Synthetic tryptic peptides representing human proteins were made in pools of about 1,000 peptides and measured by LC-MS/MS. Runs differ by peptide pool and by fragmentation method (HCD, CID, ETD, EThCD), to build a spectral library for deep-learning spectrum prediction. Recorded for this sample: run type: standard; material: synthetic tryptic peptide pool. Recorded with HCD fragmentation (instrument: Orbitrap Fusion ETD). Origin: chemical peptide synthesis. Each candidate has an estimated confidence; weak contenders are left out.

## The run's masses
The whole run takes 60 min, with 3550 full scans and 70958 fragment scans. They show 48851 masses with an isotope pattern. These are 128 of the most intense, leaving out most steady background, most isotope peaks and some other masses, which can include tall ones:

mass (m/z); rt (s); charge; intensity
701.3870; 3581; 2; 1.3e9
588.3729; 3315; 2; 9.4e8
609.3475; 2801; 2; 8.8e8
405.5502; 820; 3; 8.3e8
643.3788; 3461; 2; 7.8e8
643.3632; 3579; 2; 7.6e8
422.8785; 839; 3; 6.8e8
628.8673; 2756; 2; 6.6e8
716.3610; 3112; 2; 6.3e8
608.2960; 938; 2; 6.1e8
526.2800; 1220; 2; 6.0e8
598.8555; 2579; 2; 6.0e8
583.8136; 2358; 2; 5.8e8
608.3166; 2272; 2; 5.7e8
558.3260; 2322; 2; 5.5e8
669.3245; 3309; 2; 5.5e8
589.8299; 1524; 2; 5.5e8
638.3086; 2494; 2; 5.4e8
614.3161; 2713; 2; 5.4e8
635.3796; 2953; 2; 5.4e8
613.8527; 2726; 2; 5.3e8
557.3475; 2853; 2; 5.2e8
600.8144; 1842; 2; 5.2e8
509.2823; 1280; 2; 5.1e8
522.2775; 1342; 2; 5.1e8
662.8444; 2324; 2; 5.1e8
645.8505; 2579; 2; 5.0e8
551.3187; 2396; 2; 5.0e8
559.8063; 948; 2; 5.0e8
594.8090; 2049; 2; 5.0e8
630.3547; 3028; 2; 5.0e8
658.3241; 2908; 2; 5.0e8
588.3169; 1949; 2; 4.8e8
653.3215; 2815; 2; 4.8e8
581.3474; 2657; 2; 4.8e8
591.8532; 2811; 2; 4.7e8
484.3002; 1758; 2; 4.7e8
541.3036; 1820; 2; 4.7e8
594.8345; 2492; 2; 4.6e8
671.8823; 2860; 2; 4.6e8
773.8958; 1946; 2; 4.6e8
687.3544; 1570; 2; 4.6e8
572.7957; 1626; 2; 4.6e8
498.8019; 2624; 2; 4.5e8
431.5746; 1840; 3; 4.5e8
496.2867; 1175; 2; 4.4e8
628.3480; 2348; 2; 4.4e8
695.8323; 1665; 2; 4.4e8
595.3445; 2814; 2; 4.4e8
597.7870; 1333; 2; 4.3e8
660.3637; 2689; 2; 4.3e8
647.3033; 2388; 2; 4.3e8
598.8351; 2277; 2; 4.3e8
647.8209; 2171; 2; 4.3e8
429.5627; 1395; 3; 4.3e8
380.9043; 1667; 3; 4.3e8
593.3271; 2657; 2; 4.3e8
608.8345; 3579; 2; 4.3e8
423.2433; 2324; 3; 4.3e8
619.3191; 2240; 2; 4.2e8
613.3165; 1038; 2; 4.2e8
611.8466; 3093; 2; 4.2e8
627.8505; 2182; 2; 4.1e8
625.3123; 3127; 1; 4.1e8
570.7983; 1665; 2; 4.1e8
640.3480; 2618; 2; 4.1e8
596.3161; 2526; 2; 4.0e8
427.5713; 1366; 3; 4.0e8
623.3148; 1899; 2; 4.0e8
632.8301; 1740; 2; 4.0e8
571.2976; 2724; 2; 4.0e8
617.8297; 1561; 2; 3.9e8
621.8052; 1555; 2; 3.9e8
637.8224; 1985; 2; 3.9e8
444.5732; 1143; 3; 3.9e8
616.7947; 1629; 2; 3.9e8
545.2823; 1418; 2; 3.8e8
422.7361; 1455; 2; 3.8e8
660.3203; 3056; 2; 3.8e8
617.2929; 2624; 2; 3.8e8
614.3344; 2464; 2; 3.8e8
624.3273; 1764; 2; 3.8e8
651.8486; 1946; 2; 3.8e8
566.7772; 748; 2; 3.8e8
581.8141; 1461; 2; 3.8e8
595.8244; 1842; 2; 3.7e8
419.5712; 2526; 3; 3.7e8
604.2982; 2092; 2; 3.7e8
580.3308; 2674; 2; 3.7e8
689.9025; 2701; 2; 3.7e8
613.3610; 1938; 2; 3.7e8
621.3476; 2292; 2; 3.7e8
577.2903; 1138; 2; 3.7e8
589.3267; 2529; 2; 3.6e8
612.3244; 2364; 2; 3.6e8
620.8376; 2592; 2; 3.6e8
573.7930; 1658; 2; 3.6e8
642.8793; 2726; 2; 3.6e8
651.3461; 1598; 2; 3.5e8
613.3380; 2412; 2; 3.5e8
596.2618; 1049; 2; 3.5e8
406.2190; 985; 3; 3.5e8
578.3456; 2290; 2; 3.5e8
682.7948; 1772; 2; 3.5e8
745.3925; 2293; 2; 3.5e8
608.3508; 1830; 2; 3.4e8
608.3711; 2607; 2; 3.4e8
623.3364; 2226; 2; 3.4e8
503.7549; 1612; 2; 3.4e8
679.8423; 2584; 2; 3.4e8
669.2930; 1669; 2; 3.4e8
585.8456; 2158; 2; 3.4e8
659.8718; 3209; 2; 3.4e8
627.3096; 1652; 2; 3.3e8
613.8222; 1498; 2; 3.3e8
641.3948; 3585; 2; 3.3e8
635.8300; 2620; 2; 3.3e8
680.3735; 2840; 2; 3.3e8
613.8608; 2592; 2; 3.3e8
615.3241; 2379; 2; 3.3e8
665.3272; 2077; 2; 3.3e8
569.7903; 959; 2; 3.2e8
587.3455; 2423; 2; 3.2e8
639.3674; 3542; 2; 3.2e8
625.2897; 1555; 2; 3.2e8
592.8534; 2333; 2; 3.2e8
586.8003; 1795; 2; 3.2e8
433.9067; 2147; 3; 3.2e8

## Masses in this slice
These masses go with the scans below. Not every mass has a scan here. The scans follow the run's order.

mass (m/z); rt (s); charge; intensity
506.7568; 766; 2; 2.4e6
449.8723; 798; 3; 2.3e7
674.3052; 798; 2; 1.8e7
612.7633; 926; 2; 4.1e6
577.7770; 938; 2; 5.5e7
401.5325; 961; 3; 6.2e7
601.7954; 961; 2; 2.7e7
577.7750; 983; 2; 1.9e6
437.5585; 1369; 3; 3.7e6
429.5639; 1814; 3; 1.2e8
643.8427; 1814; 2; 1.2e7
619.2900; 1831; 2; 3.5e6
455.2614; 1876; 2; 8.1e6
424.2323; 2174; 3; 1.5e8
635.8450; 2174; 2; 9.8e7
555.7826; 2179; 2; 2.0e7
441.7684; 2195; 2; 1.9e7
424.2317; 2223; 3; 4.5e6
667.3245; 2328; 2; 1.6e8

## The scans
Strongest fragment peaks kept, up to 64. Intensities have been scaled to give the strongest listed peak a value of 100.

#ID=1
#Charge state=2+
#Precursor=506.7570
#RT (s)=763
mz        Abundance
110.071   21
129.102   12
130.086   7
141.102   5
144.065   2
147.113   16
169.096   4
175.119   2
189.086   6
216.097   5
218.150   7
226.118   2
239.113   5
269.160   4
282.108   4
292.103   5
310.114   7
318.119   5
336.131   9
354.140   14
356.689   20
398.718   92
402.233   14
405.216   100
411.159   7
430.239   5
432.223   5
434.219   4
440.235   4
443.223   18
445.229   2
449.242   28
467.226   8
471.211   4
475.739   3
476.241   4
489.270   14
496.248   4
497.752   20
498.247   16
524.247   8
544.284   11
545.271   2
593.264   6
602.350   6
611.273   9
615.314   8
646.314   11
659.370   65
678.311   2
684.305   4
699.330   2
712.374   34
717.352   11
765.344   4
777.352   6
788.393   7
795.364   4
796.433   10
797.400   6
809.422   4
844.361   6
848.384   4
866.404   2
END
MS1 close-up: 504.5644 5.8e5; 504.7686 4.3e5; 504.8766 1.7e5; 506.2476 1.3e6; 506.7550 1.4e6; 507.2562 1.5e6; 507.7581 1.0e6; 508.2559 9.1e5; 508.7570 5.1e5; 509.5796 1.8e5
Best match: DTHGLSPSAK (high, 99%)
Identified fragments:
H immonium	110.07
y(1)-H2O	129.10
y(1)-NH3	130.09
y(1)	147.11
a(2)	189.09
y(2)	218.15
int TH	239.11
b(3)-H2O	336.13
b(3)	354.14
y(8)(2+)	398.72
y(4)	402.23
b(4)	411.16
y(9)-H2O(2+)	440.24
y(9)(2+)	449.24
y(5)	489.27
a(5)	496.25
precursor-H2O(2+)	497.75
precursor-NH3(2+)	498.25
b(5)	524.25
b(6)-H2O	593.26
y(6)	602.35
b(6)	611.27
y(7)	659.37
b(8)-H2O	777.35
b(8)	795.36
y(8)	796.43
b(9)-H2O	848.38
b(9)	866.40

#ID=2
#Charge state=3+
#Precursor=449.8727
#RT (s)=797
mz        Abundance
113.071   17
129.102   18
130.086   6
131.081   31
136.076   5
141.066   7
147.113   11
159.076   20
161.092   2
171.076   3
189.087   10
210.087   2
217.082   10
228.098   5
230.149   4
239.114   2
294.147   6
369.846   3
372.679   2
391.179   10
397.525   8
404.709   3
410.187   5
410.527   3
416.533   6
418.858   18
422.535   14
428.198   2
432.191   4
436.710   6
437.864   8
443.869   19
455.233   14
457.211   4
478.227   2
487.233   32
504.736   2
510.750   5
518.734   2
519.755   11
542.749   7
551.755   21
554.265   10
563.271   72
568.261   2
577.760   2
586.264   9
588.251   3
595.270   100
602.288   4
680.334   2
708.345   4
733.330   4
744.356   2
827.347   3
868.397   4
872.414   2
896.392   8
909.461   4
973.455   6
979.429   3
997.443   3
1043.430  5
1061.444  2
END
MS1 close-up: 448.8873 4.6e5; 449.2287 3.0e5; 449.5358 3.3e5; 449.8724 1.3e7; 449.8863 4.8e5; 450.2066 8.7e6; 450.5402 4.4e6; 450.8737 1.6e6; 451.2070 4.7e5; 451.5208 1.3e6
Best match: GTSETQRMYM[Oxidation]K (high, 98%)
Identified fragments:
y(1)-H2O	129.10
y(1)-NH3	130.09
a(2)	131.08
Y immonium	136.08
b(2)-H2O	141.07
y(1)	147.11
b(2)	159.08
int TS-CO	161.09
int TS-H2O	171.08
int TS	189.09
int SE	217.08
b(3)-H2O	228.10
y(2)-CH4SO	230.15
y(2)	294.15
y(5)(2+)	372.68
y(6)-CH4SO(2+)	404.71
y(6)-NH3(2+)	428.20
y(6)(2+)	436.71
precursor-H2O(3+)	443.87
y(7)-CH4SO(2+)	455.23
y(3)	457.21
y(7)-H2O(2+)	478.23
y(7)(2+)	487.23
b(9)-H2O(2+)	518.73
y(8)-CH4SO(2+)	519.76
y(8)-H2O(2+)	542.75
y(8)(2+)	551.76
y(9)-CH4SO(2+)	563.27
y(4)	588.25
y(9)(2+)	595.27
y(5)	744.36
y(6)	872.41
y(7)-CH4SO	909.46
y(7)	973.46

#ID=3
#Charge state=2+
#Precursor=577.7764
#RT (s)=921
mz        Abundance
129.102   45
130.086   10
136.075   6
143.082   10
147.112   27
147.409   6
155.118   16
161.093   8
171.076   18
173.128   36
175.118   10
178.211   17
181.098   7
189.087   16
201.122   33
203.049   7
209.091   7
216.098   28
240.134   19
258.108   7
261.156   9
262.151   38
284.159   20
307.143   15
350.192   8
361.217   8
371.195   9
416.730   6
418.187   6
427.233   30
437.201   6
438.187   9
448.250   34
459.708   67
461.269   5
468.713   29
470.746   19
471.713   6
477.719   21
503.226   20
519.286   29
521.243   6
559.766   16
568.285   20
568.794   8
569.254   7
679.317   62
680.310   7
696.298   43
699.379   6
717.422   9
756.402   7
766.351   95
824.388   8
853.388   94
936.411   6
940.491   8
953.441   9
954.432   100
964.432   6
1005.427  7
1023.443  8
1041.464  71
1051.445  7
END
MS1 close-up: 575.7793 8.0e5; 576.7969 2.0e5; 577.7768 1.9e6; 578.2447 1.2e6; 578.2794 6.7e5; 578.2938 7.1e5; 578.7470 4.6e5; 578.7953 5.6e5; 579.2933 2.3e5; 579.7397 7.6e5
Best match: LSTSSC[Carbamidomethyl]ASVSR (high, 99%)
Identified fragments:
int ST-CO	161.09
int ST-H2O	171.08
a(2)	173.13
y(1)	175.12
int ST	189.09
b(2)	201.12
y(2)	262.15
b(3)-H2O	284.16
y(3)	361.22
b(4)-H2O	371.20
y(8)-H2O(2+)	418.19
y(4)	448.25
y(9)-H2O(2+)	468.71
y(9)(2+)	477.72
y(5)	519.29
y(10)(2+)	521.24
precursor-NH3(2+)	569.25
y(6)	679.32
y(6)+i	680.31
y(7)	766.35
y(8)	853.39
y(9)-H2O	936.41
y(9)	954.43
y(10)-H2O	1023.44
y(10)	1041.46

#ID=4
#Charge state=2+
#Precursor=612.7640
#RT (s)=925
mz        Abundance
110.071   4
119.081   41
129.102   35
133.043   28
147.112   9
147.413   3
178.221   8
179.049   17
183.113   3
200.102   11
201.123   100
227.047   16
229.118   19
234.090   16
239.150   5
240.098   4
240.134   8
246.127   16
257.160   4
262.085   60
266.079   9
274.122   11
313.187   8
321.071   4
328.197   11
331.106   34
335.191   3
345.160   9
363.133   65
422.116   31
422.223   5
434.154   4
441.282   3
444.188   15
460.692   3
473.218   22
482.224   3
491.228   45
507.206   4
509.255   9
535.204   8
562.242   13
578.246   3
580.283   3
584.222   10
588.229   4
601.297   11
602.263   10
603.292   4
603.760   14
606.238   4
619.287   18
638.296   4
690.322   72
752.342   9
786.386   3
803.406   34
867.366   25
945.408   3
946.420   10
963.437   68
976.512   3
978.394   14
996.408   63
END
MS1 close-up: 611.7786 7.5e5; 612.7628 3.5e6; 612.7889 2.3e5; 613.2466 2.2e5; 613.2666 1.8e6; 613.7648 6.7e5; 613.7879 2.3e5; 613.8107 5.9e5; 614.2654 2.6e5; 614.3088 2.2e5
Best match: TC[Carbamidomethyl]C[Carbamidomethyl]IAQKPSC[Carbamidomethyl] (high, 99%)
Identified fragments:
C(cam) immonium	133.04
y(1)	179.05
int AQ	200.10
a(2)	234.09
int C[Carbamidomethyl]I-CO	246.13
int QK	257.16
b(2)	262.09
y(2)	266.08
int C[Carbamidomethyl]I	274.12
int IAQ	313.19
int C[Carbamidomethyl]C[Carbamidomethyl]	321.07
int AQK	328.20
int C[Carbamidomethyl]IA	345.16
y(3)	363.13
b(3)	422.12
int C[Carbamidomethyl]C[Carbamidomethyl]I	434.15
int IAQK	441.28
y(4)-H2O	473.22
y(8)(2+)	482.22
y(4)	491.23
a(4)	507.21
b(4)	535.20
y(9)(2+)	562.24
a(5)	578.25
b(5)-H2O	588.23
y(5)-NH3	602.26
precursor-H2O(2+)	603.76
b(5)	606.24
y(5)	619.29
y(6)	690.32
y(7)-NH3	786.39
y(7)	803.41
y(8)-NH3	946.42
y(8)	963.44

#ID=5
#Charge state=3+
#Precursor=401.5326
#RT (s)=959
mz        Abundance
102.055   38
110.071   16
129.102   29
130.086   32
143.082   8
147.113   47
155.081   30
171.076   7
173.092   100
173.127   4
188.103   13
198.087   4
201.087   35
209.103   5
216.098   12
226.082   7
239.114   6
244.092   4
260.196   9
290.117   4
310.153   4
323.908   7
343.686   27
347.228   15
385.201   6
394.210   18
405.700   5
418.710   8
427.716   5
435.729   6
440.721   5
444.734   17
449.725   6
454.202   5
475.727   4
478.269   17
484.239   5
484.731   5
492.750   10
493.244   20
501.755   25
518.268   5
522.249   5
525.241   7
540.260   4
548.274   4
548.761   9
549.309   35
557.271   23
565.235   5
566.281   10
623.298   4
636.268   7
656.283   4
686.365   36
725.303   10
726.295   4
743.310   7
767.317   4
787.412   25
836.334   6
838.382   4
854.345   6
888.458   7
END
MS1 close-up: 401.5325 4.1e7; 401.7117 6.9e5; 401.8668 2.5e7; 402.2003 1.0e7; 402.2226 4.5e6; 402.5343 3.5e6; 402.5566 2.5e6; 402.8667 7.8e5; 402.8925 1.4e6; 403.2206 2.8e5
Best match: AENTTHAMSIK (high, 99%)
Identified fragments:
E immonium	102.06
H immonium	110.07
y(1)-H2O	129.10
y(1)-NH3	130.09
y(1)	147.11
a(2)	173.09
int NT-CO	188.10
int NT-H2O	198.09
b(2)	201.09
int HA	209.10
int NT	216.10
int EN-H2O	226.08
int TH	239.11
int EN	244.09
y(2)	260.20
int AMS	290.12
int THA	310.15
y(6)(2+)	343.69
y(3)	347.23
y(7)-H2O(2+)	385.20
y(7)(2+)	394.21
y(8)-H2O(2+)	435.73
y(8)(2+)	444.73
int NTTH	454.20
y(4)	478.27
y(9)-H2O(2+)	492.75
y(9)-NH3(2+)	493.24
y(9)(2+)	501.76
y(5)	549.31
y(10)-H2O(2+)	557.27
y(10)(2+)	566.28
b(6)-H2O	636.27
y(6)	686.37
y(7)	787.41
y(8)	888.46

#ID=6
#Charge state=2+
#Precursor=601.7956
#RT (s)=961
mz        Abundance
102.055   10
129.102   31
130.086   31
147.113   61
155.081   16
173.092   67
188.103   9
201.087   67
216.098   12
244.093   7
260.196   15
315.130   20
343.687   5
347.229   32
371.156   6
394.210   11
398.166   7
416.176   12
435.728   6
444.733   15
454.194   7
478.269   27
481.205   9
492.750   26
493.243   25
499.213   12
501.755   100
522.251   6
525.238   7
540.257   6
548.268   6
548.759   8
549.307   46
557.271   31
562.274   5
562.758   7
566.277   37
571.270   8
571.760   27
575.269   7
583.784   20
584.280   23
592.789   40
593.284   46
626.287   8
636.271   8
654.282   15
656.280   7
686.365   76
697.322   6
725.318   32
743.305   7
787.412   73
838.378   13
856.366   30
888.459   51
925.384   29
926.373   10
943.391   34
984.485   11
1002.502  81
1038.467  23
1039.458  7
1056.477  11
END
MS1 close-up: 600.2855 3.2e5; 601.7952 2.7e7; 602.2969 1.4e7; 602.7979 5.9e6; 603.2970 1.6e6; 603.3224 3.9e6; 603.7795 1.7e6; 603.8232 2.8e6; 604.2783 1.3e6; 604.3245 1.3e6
The same neutral mass as scan 5, at another charge and at about the same time. Recurring here: scan 5's y(6), y(6)(2+), y(7), y(7)(2+), y(8), y(8)(2+), y(9)(2+) and y(10)(2+).
Best match: AENTTHAMSIK (high, 99%)
Identified fragments:
E immonium	102.06
y(1)-H2O	129.10
y(1)-NH3	130.09
y(1)	147.11
a(2)	173.09
int NT-CO	188.10
b(2)	201.09
int NT	216.10
int EN	244.09
y(2)	260.20
b(3)	315.13
y(6)(2+)	343.69
y(3)	347.23
y(7)(2+)	394.21
b(4)-H2O	398.17
b(4)	416.18
y(8)-H2O(2+)	435.73
y(8)(2+)	444.73
y(4)	478.27
y(9)-H2O(2+)	492.75
y(9)-NH3(2+)	493.24
b(5)-H2O	499.21
y(9)(2+)	501.76
y(5)	549.31
y(10)-H2O(2+)	557.27
y(10)(2+)	566.28
precursor-H2O(2+)	592.79
precursor-NH3(2+)	593.28
a(6)	626.29
b(6)-H2O	636.27
b(6)	654.28
y(6)	686.37
a(7)	697.32
b(7)	725.32
y(7)	787.41
b(8)	856.37
y(8)	888.46
b(9)-H2O	925.38
b(9)-NH3	926.37
b(9)	943.39
y(9)-H2O	984.49
y(9)	1002.50
b(10)-H2O	1038.47
b(10)-NH3	1039.46
b(10)	1056.48

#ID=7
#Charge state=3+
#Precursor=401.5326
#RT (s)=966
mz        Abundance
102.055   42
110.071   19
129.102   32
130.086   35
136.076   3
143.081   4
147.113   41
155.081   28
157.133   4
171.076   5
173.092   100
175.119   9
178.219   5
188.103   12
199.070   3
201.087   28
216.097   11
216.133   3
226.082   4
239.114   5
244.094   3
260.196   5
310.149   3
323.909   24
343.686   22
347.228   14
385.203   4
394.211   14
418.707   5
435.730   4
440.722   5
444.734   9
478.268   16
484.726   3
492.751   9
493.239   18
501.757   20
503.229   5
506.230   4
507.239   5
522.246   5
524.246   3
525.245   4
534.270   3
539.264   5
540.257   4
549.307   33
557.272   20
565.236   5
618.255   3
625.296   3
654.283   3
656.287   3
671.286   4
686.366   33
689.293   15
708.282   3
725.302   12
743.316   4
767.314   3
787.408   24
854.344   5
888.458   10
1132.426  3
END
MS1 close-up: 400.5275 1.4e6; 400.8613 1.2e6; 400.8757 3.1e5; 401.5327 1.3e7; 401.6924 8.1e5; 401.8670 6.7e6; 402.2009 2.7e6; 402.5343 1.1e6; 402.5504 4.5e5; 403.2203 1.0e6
The same precursor as scan 5 and at about the same time. Shared peaks include that scan's y(5), y(6), y(6)(2+), y(7), y(7)(2+), y(8), y(8)(2+) and y(9)(2+).
Best match: AENTTHAMSIK (high, 99%)
Identified fragments:
E immonium	102.06
H immonium	110.07
y(1)-H2O	129.10
y(1)-NH3	130.09
y(1)	147.11
a(2)	173.09
int NT-CO	188.10
b(2)	201.09
int NT	216.10
int EN-H2O	226.08
int TH	239.11
int EN	244.09
y(2)	260.20
int THA	310.15
y(6)(2+)	343.69
y(3)	347.23
y(7)-H2O(2+)	385.20
y(7)(2+)	394.21
y(8)-H2O(2+)	435.73
y(8)(2+)	444.73
y(4)	478.27
y(9)-H2O(2+)	492.75
y(9)-NH3(2+)	493.24
y(9)(2+)	501.76
y(5)	549.31
y(10)-H2O(2+)	557.27
b(6)	654.28
y(6)	686.37
y(7)	787.41
y(8)	888.46

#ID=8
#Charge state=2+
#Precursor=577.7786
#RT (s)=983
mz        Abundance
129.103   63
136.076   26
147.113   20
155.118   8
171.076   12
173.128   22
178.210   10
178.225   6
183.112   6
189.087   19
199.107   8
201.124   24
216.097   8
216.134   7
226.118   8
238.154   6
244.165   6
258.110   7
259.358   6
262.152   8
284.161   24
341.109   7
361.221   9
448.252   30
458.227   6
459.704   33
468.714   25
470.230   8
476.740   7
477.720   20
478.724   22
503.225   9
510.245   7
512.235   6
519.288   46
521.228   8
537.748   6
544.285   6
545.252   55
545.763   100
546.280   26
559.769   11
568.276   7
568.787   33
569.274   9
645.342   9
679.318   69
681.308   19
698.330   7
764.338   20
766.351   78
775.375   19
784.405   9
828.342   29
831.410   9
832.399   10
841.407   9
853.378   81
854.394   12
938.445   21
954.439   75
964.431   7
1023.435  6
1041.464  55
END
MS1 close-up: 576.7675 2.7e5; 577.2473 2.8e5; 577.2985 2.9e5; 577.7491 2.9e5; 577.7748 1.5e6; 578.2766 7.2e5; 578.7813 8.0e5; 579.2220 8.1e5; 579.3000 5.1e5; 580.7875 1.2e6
Same precursor as scan 3. Recurring here: that scan's y(4), y(5), y(6), y(7), y(8), y(9), y(9)(2+) and y(10).
Best match: LSTSSC[Carbamidomethyl]ASVSR (high, 99%)
Identified fragments:
int ST-H2O	171.08
a(2)	173.13
b(2)-H2O	183.11
int ST	189.09
b(2)	201.12
y(2)	262.15
b(3)-H2O	284.16
y(3)	361.22
y(4)	448.25
b(5)-H2O	458.23
y(9)-H2O(2+)	468.71
y(9)(2+)	477.72
y(10)-H2O(2+)	512.24
y(5)	519.29
y(10)(2+)	521.23
precursor-NH3(2+)	569.27
y(6)	679.32
y(7)	766.35
y(8)	853.38
y(8)+i	854.39
y(9)	954.44
y(10)	1041.46

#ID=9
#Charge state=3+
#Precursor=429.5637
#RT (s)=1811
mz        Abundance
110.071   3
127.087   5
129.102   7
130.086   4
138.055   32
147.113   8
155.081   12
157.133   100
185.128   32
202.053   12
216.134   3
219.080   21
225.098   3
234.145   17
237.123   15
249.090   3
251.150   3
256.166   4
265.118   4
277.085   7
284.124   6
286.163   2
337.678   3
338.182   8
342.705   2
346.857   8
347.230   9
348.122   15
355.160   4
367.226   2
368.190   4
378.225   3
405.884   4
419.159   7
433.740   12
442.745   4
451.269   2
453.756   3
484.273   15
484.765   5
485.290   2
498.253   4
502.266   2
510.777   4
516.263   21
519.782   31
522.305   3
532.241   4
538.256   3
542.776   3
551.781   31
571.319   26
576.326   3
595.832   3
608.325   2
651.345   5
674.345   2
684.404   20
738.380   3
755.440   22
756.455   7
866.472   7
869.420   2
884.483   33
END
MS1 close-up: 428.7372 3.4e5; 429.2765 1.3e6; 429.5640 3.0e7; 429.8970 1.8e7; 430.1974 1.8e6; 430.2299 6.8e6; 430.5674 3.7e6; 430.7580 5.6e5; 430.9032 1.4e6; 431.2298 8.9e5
Best match: ALAM[Oxidation]EALSHLSK (high, 99%)
Identified fragments:
H immonium	110.07
y(1)-H2O	129.10
y(1)-NH3	130.09
y(1)	147.11
a(2)	157.13
b(2)	185.13
y(2)-H2O	216.13
int AM[Oxidation]	219.08
int SH	225.10
y(2)	234.15
int M[Oxidation]E-CO	249.09
int HL	251.15
b(3)	256.17
int M[Oxidation]E	277.09
y(5)(2+)	286.16
int LSH	338.18
y(6)(2+)	342.71
y(3)	347.23
int AM[Oxidation]E	348.12
y(10)(3+)	368.19
y(7)(2+)	378.23
y(11)(3+)	405.88
int AM[Oxidation]EA	419.16
y(8)-H2O(2+)	433.74
y(8)(2+)	442.75
int LSHL	451.27
y(9)(2+)	516.26
y(10)-CH4SO(2+)	519.78
b(5)	532.24
y(10)-H2O(2+)	542.78
y(10)(2+)	551.78
y(5)	571.32
y(11)-CH4SO(2+)	576.33
y(11)(2+)	608.33
y(6)	684.40
y(7)	755.44
y(7)+i	756.46
y(8)-H2O	866.47
y(8)	884.48

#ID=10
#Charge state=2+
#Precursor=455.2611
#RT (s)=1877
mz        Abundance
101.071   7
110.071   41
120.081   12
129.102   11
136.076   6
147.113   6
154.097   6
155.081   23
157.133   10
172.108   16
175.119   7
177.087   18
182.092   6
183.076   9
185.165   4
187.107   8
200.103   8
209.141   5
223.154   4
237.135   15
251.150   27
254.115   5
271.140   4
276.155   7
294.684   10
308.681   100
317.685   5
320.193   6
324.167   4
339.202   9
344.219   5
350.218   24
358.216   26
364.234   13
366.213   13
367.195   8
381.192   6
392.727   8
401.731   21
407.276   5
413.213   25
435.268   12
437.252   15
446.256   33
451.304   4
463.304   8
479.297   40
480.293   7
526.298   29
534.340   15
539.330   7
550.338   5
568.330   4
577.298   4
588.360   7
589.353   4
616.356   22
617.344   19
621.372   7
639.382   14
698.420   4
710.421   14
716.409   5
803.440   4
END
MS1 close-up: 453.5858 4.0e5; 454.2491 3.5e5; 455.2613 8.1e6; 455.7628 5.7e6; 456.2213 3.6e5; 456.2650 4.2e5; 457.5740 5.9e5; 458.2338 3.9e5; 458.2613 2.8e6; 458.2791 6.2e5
Best match: QAALLHVSA (high, 99%)
Identified fragments:
a(1)	101.07
H immonium	110.07
a(2)	172.11
y(2)	177.09
b(2)-H2O	182.09
b(2)-NH3	183.08
int VS	187.11
b(2)	200.10
int HV-CO	209.14
int LH-CO	223.15
int HV	237.14
int LH	251.15
b(3)-NH3	254.12
b(3)	271.14
y(3)	276.16
b(6)-H2O(2+)	308.68
b(6)(2+)	317.69
y(6)(2+)	320.19
int HVS	324.17
int LHV	350.22
b(7)-H2O(2+)	358.22
int LLH	364.23
b(4)-H2O	366.21
b(4)-NH3	367.20
b(8)-H2O(2+)	401.73
y(4)	413.21
int ALLH	435.27
int LHVS	437.25
precursor-H2O(2+)	446.26
int LLHV	463.30
b(5)-H2O	479.30
b(5)-H2O+i	480.29
y(5)	526.30
b(6)-H2O	616.36
b(6)-NH3	617.34
y(6)-H2O	621.37
y(6)	639.38
y(7)	710.42
b(7)-NH3	716.41
b(8)-NH3	803.44

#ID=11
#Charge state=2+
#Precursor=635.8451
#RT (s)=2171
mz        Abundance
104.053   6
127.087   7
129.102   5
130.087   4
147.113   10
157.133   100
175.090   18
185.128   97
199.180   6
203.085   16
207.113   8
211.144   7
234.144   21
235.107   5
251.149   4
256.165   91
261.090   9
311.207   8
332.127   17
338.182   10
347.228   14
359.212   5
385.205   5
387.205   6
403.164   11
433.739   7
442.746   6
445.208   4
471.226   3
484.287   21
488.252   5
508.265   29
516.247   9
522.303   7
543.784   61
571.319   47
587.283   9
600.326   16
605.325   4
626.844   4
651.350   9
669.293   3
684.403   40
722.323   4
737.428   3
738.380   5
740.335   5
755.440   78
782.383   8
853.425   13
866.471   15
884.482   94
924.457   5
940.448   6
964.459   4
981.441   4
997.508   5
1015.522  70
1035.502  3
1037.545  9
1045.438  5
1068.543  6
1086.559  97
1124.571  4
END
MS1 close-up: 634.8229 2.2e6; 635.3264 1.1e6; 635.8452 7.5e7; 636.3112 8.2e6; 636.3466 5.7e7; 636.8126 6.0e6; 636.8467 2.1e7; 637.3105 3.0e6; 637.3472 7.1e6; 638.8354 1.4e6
Relative to scan 9, this peptide measures about 15.99 Da lighter. The peaks in common include that scan's y(1), y(2), y(3), y(5), y(6), y(7), y(8) and y(8)(2+). Shifted by that mass, divided by the ion's charge: scan 9's b(5) to 516.25, y(9)(2+) to 508.27, y(10)(2+) to 543.78, y(11)(2+) to 600.33.
Best match: ALAMEALSHLSK (high, 99%)
Identified fragments:
M immonium	104.05
y(1)-H2O	129.10
y(1)-NH3	130.09
y(1)	147.11
a(2)	157.13
int AM-CO	175.09
b(2)	185.13
int AM	203.09
y(2)	234.14
int HL	251.15
b(3)	256.17
int ME	261.09
int AME	332.13
int LSH	338.18
y(3)	347.23
a(4)	359.21
b(4)	387.21
int AMEA	403.16
y(8)-H2O(2+)	433.74
y(8)(2+)	442.75
int LAME	445.21
y(4)	484.29
a(5)	488.25
y(9)(2+)	508.27
b(5)	516.25
y(10)(2+)	543.78
y(5)	571.32
b(6)	587.28
y(11)(2+)	600.33
precursor-H2O(2+)	626.84
y(6)	684.40
y(7)-H2O	737.43
y(7)	755.44
y(8)-H2O	866.47
y(8)	884.48
b(9)	924.46
y(9)-H2O	997.51
y(9)	1015.52
b(10)	1037.55
y(10)-H2O	1068.54
y(10)	1086.56
b(11)	1124.57

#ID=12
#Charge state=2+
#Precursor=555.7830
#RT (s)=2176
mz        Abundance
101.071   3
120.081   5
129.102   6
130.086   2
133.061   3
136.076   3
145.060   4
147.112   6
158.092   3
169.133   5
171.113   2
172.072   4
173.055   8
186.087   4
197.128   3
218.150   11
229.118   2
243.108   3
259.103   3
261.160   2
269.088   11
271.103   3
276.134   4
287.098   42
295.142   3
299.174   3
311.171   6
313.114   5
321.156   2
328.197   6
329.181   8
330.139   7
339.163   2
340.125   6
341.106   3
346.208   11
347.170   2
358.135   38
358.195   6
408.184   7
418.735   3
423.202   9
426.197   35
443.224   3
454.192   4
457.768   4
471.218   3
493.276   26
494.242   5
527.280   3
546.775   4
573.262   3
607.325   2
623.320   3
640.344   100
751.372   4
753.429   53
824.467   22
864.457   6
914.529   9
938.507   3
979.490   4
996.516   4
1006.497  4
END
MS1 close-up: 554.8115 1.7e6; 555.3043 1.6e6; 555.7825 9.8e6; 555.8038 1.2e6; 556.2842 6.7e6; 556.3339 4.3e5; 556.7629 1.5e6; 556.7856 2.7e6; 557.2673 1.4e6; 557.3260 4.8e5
Best match: DGNAIFFQAK (high, 99%)
Identified fragments:
Q immonium	101.07
F immonium	120.08
y(1)-H2O	129.10
y(1)-NH3	130.09
a(2)	145.06
y(1)	147.11
int NA-CO	158.09
int GN	172.07
b(2)	173.06
int NA	186.09
y(2)	218.15
int GNA	243.11
a(3)	259.10
int IF	261.16
b(3)-H2O	269.09
int FQ	276.13
b(3)	287.10
int FF	295.14
int NAI	299.17
y(3)-H2O	328.20
y(3)-NH3	329.18
a(4)	330.14
b(4)-H2O	340.13
b(4)-NH3	341.11
y(3)	346.21
int FQA	347.17
b(4)	358.14
int FFQ	423.20
a(5)	443.22
b(5)-NH3	454.19
b(5)	471.22
y(4)	493.28
int FFQA	494.24
precursor-H2O(2+)	546.78
y(5)-NH3	623.32
y(5)	640.34
y(6)	753.43
y(7)	824.47
y(8)	938.51

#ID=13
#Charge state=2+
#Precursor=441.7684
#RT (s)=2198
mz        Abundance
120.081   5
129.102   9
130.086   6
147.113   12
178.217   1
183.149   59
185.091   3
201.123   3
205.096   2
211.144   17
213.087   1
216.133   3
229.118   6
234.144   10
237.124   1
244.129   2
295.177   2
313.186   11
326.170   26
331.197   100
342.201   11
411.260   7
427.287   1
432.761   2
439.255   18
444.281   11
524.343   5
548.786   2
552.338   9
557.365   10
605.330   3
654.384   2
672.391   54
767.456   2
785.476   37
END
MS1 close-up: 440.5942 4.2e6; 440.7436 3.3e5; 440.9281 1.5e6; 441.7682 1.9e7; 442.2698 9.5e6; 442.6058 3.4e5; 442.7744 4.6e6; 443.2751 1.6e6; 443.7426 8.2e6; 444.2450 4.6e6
Best match: PLDLLPSK (high, 99%)
Identified fragments:
y(1)-H2O	129.10
y(1)-NH3	130.09
y(1)	147.11
a(2)	183.15
int PS	185.09
int LD-CO	201.12
b(2)	211.14
y(2)-H2O	216.13
int LD	229.12
y(2)	234.14
y(3)-H2O	313.19
b(3)	326.17
y(3)	331.20
int LDL	342.20
a(4)	411.26
precursor-H2O(2+)	432.76
b(4)	439.26
y(4)	444.28
a(5)	524.34
b(5)	552.34
y(5)	557.37
y(6)-H2O	654.38
y(6)	672.39
y(7)	785.48

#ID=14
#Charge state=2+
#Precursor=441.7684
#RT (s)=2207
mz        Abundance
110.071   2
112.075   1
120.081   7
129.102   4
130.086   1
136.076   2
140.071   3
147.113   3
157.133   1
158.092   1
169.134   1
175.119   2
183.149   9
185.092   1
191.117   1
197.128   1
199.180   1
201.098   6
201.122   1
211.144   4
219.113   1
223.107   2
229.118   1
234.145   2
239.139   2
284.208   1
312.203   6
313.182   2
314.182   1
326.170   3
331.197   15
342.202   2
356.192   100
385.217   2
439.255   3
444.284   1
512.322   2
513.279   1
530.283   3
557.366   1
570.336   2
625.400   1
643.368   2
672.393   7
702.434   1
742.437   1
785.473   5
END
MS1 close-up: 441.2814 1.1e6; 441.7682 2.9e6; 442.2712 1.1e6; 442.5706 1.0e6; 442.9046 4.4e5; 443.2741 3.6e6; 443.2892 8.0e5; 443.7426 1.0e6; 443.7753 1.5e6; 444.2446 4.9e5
The same precursor as scan 13 and at about the same time. Shared peaks include that scan's b(4), y(1), y(2), y(3), y(4), y(5), y(6) and y(7).
Best match: PLDLLPSK (high, 99%)
Identified fragments:
y(1)-H2O	129.10
y(1)-NH3	130.09
y(1)	147.11
a(2)	183.15
b(2)	211.14
y(2)	234.15
y(3)-H2O	313.18
b(3)	326.17
y(3)	331.20
int LDL	342.20
b(4)	439.26
y(4)	444.28
y(5)	557.37
y(6)	672.39
y(7)	785.47

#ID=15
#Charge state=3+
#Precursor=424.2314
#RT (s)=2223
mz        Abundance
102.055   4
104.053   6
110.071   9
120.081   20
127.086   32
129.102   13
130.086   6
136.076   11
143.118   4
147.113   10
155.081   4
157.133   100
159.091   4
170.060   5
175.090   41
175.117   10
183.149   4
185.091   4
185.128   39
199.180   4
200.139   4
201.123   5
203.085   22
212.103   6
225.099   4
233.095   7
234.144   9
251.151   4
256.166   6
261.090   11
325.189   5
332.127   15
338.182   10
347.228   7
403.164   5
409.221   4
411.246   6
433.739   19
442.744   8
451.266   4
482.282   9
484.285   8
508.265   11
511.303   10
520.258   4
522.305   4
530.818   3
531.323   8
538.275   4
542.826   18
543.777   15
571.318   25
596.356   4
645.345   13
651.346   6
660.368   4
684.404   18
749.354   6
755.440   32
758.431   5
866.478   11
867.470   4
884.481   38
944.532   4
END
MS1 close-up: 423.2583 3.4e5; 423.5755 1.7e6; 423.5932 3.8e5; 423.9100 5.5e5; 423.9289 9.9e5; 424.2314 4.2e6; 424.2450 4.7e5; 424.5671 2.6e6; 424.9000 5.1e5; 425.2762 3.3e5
Same neutral mass as scan 11, in a different charge state. Shared peaks include that scan's y(3), y(4), y(5), y(6), y(7), y(8), y(8)(2+) and y(9)(2+).
Best match: ALAMEALSHLSK (high, 99%)
Identified fragments:
E immonium	102.06
M immonium	104.05
H immonium	110.07
y(1)-H2O	129.10
y(1)-NH3	130.09
y(1)	147.11
a(2)	157.13
int AM-CO	175.09
b(2)	185.13
int LS	201.12
int AM	203.09
int SH	225.10
int ME-CO	233.10
y(2)	234.14
int HL	251.15
b(3)	256.17
int ME	261.09
int AME	332.13
int LSH	338.18
y(3)	347.23
int AMEA	403.16
int ALSH	409.22
y(8)-H2O(2+)	433.74
y(8)(2+)	442.74
int LSHL	451.27
y(4)	484.29
y(9)(2+)	508.27
y(5)	571.32
y(6)	684.40
y(7)	755.44
y(8)-H2O	866.48
y(8)-H2O+i	867.47
y(8)	884.48

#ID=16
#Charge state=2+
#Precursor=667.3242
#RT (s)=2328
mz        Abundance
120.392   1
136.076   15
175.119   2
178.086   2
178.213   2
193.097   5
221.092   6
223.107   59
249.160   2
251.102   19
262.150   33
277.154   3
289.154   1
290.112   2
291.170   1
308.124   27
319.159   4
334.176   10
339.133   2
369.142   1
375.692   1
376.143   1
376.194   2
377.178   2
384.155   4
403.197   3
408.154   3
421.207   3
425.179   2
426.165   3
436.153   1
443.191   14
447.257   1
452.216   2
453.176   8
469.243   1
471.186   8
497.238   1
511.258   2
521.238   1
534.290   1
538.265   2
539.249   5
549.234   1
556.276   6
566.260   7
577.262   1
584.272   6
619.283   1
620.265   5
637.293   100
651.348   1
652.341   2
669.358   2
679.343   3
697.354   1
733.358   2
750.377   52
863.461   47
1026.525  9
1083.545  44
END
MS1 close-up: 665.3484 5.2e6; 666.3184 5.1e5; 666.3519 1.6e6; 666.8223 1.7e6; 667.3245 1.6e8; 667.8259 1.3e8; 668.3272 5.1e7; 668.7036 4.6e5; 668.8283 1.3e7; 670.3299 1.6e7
Best match: SYGYLLPYDSR (high, 99%)
Identified fragments:
Y immonium	136.08
y(1)	175.12
int YG-CO	193.10
int YG	221.09
a(2)	223.11
int YL-CO	249.16
b(2)	251.10
y(2)	262.15
int YL	277.15
b(3)-H2O	290.11
b(3)	308.12
int GYL	334.18
y(6)(2+)	375.69
y(3)	377.18
int YGY	384.16
a(4)	443.19
int GYLL	447.26
b(4)-H2O	453.18
b(4)	471.19
int YGYL	497.24
a(5)	556.28
b(5)-H2O	566.26
b(5)	584.27
y(5)-H2O	619.28
y(5)-NH3	620.27
y(5)	637.29
a(6)	669.36
b(6)-H2O	679.34
b(6)	697.35
y(6)	750.38
y(7)	863.46
y(8)	1026.53
y(9)	1083.55

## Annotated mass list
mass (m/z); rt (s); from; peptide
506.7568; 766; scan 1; DTHGLSPSAK
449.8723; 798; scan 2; GTSETQRMYM[Oxidation]K
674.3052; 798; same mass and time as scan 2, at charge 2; GTSETQRMYM[Oxidation]K
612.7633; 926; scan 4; TC[Carbamidomethyl]C[Carbamidomethyl]IAQKPSC[Carbamidomethyl]
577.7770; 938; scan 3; LSTSSC[Carbamidomethyl]ASVSR
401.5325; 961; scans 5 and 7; AENTTHAMSIK
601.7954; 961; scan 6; AENTTHAMSIK
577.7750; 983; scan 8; LSTSSC[Carbamidomethyl]ASVSR
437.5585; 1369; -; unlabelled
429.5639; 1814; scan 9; ALAM[Oxidation]EALSHLSK
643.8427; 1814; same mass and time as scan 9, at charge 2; ALAM[Oxidation]EALSHLSK
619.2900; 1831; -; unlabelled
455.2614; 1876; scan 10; QAALLHVSA
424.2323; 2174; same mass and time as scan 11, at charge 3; ALAMEALSHLSK
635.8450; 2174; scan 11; ALAMEALSHLSK
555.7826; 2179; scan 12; DGNAIFFQAK
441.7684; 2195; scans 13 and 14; PLDLLPSK
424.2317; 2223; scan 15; ALAMEALSHLSK
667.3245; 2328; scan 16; SYGYLLPYDSR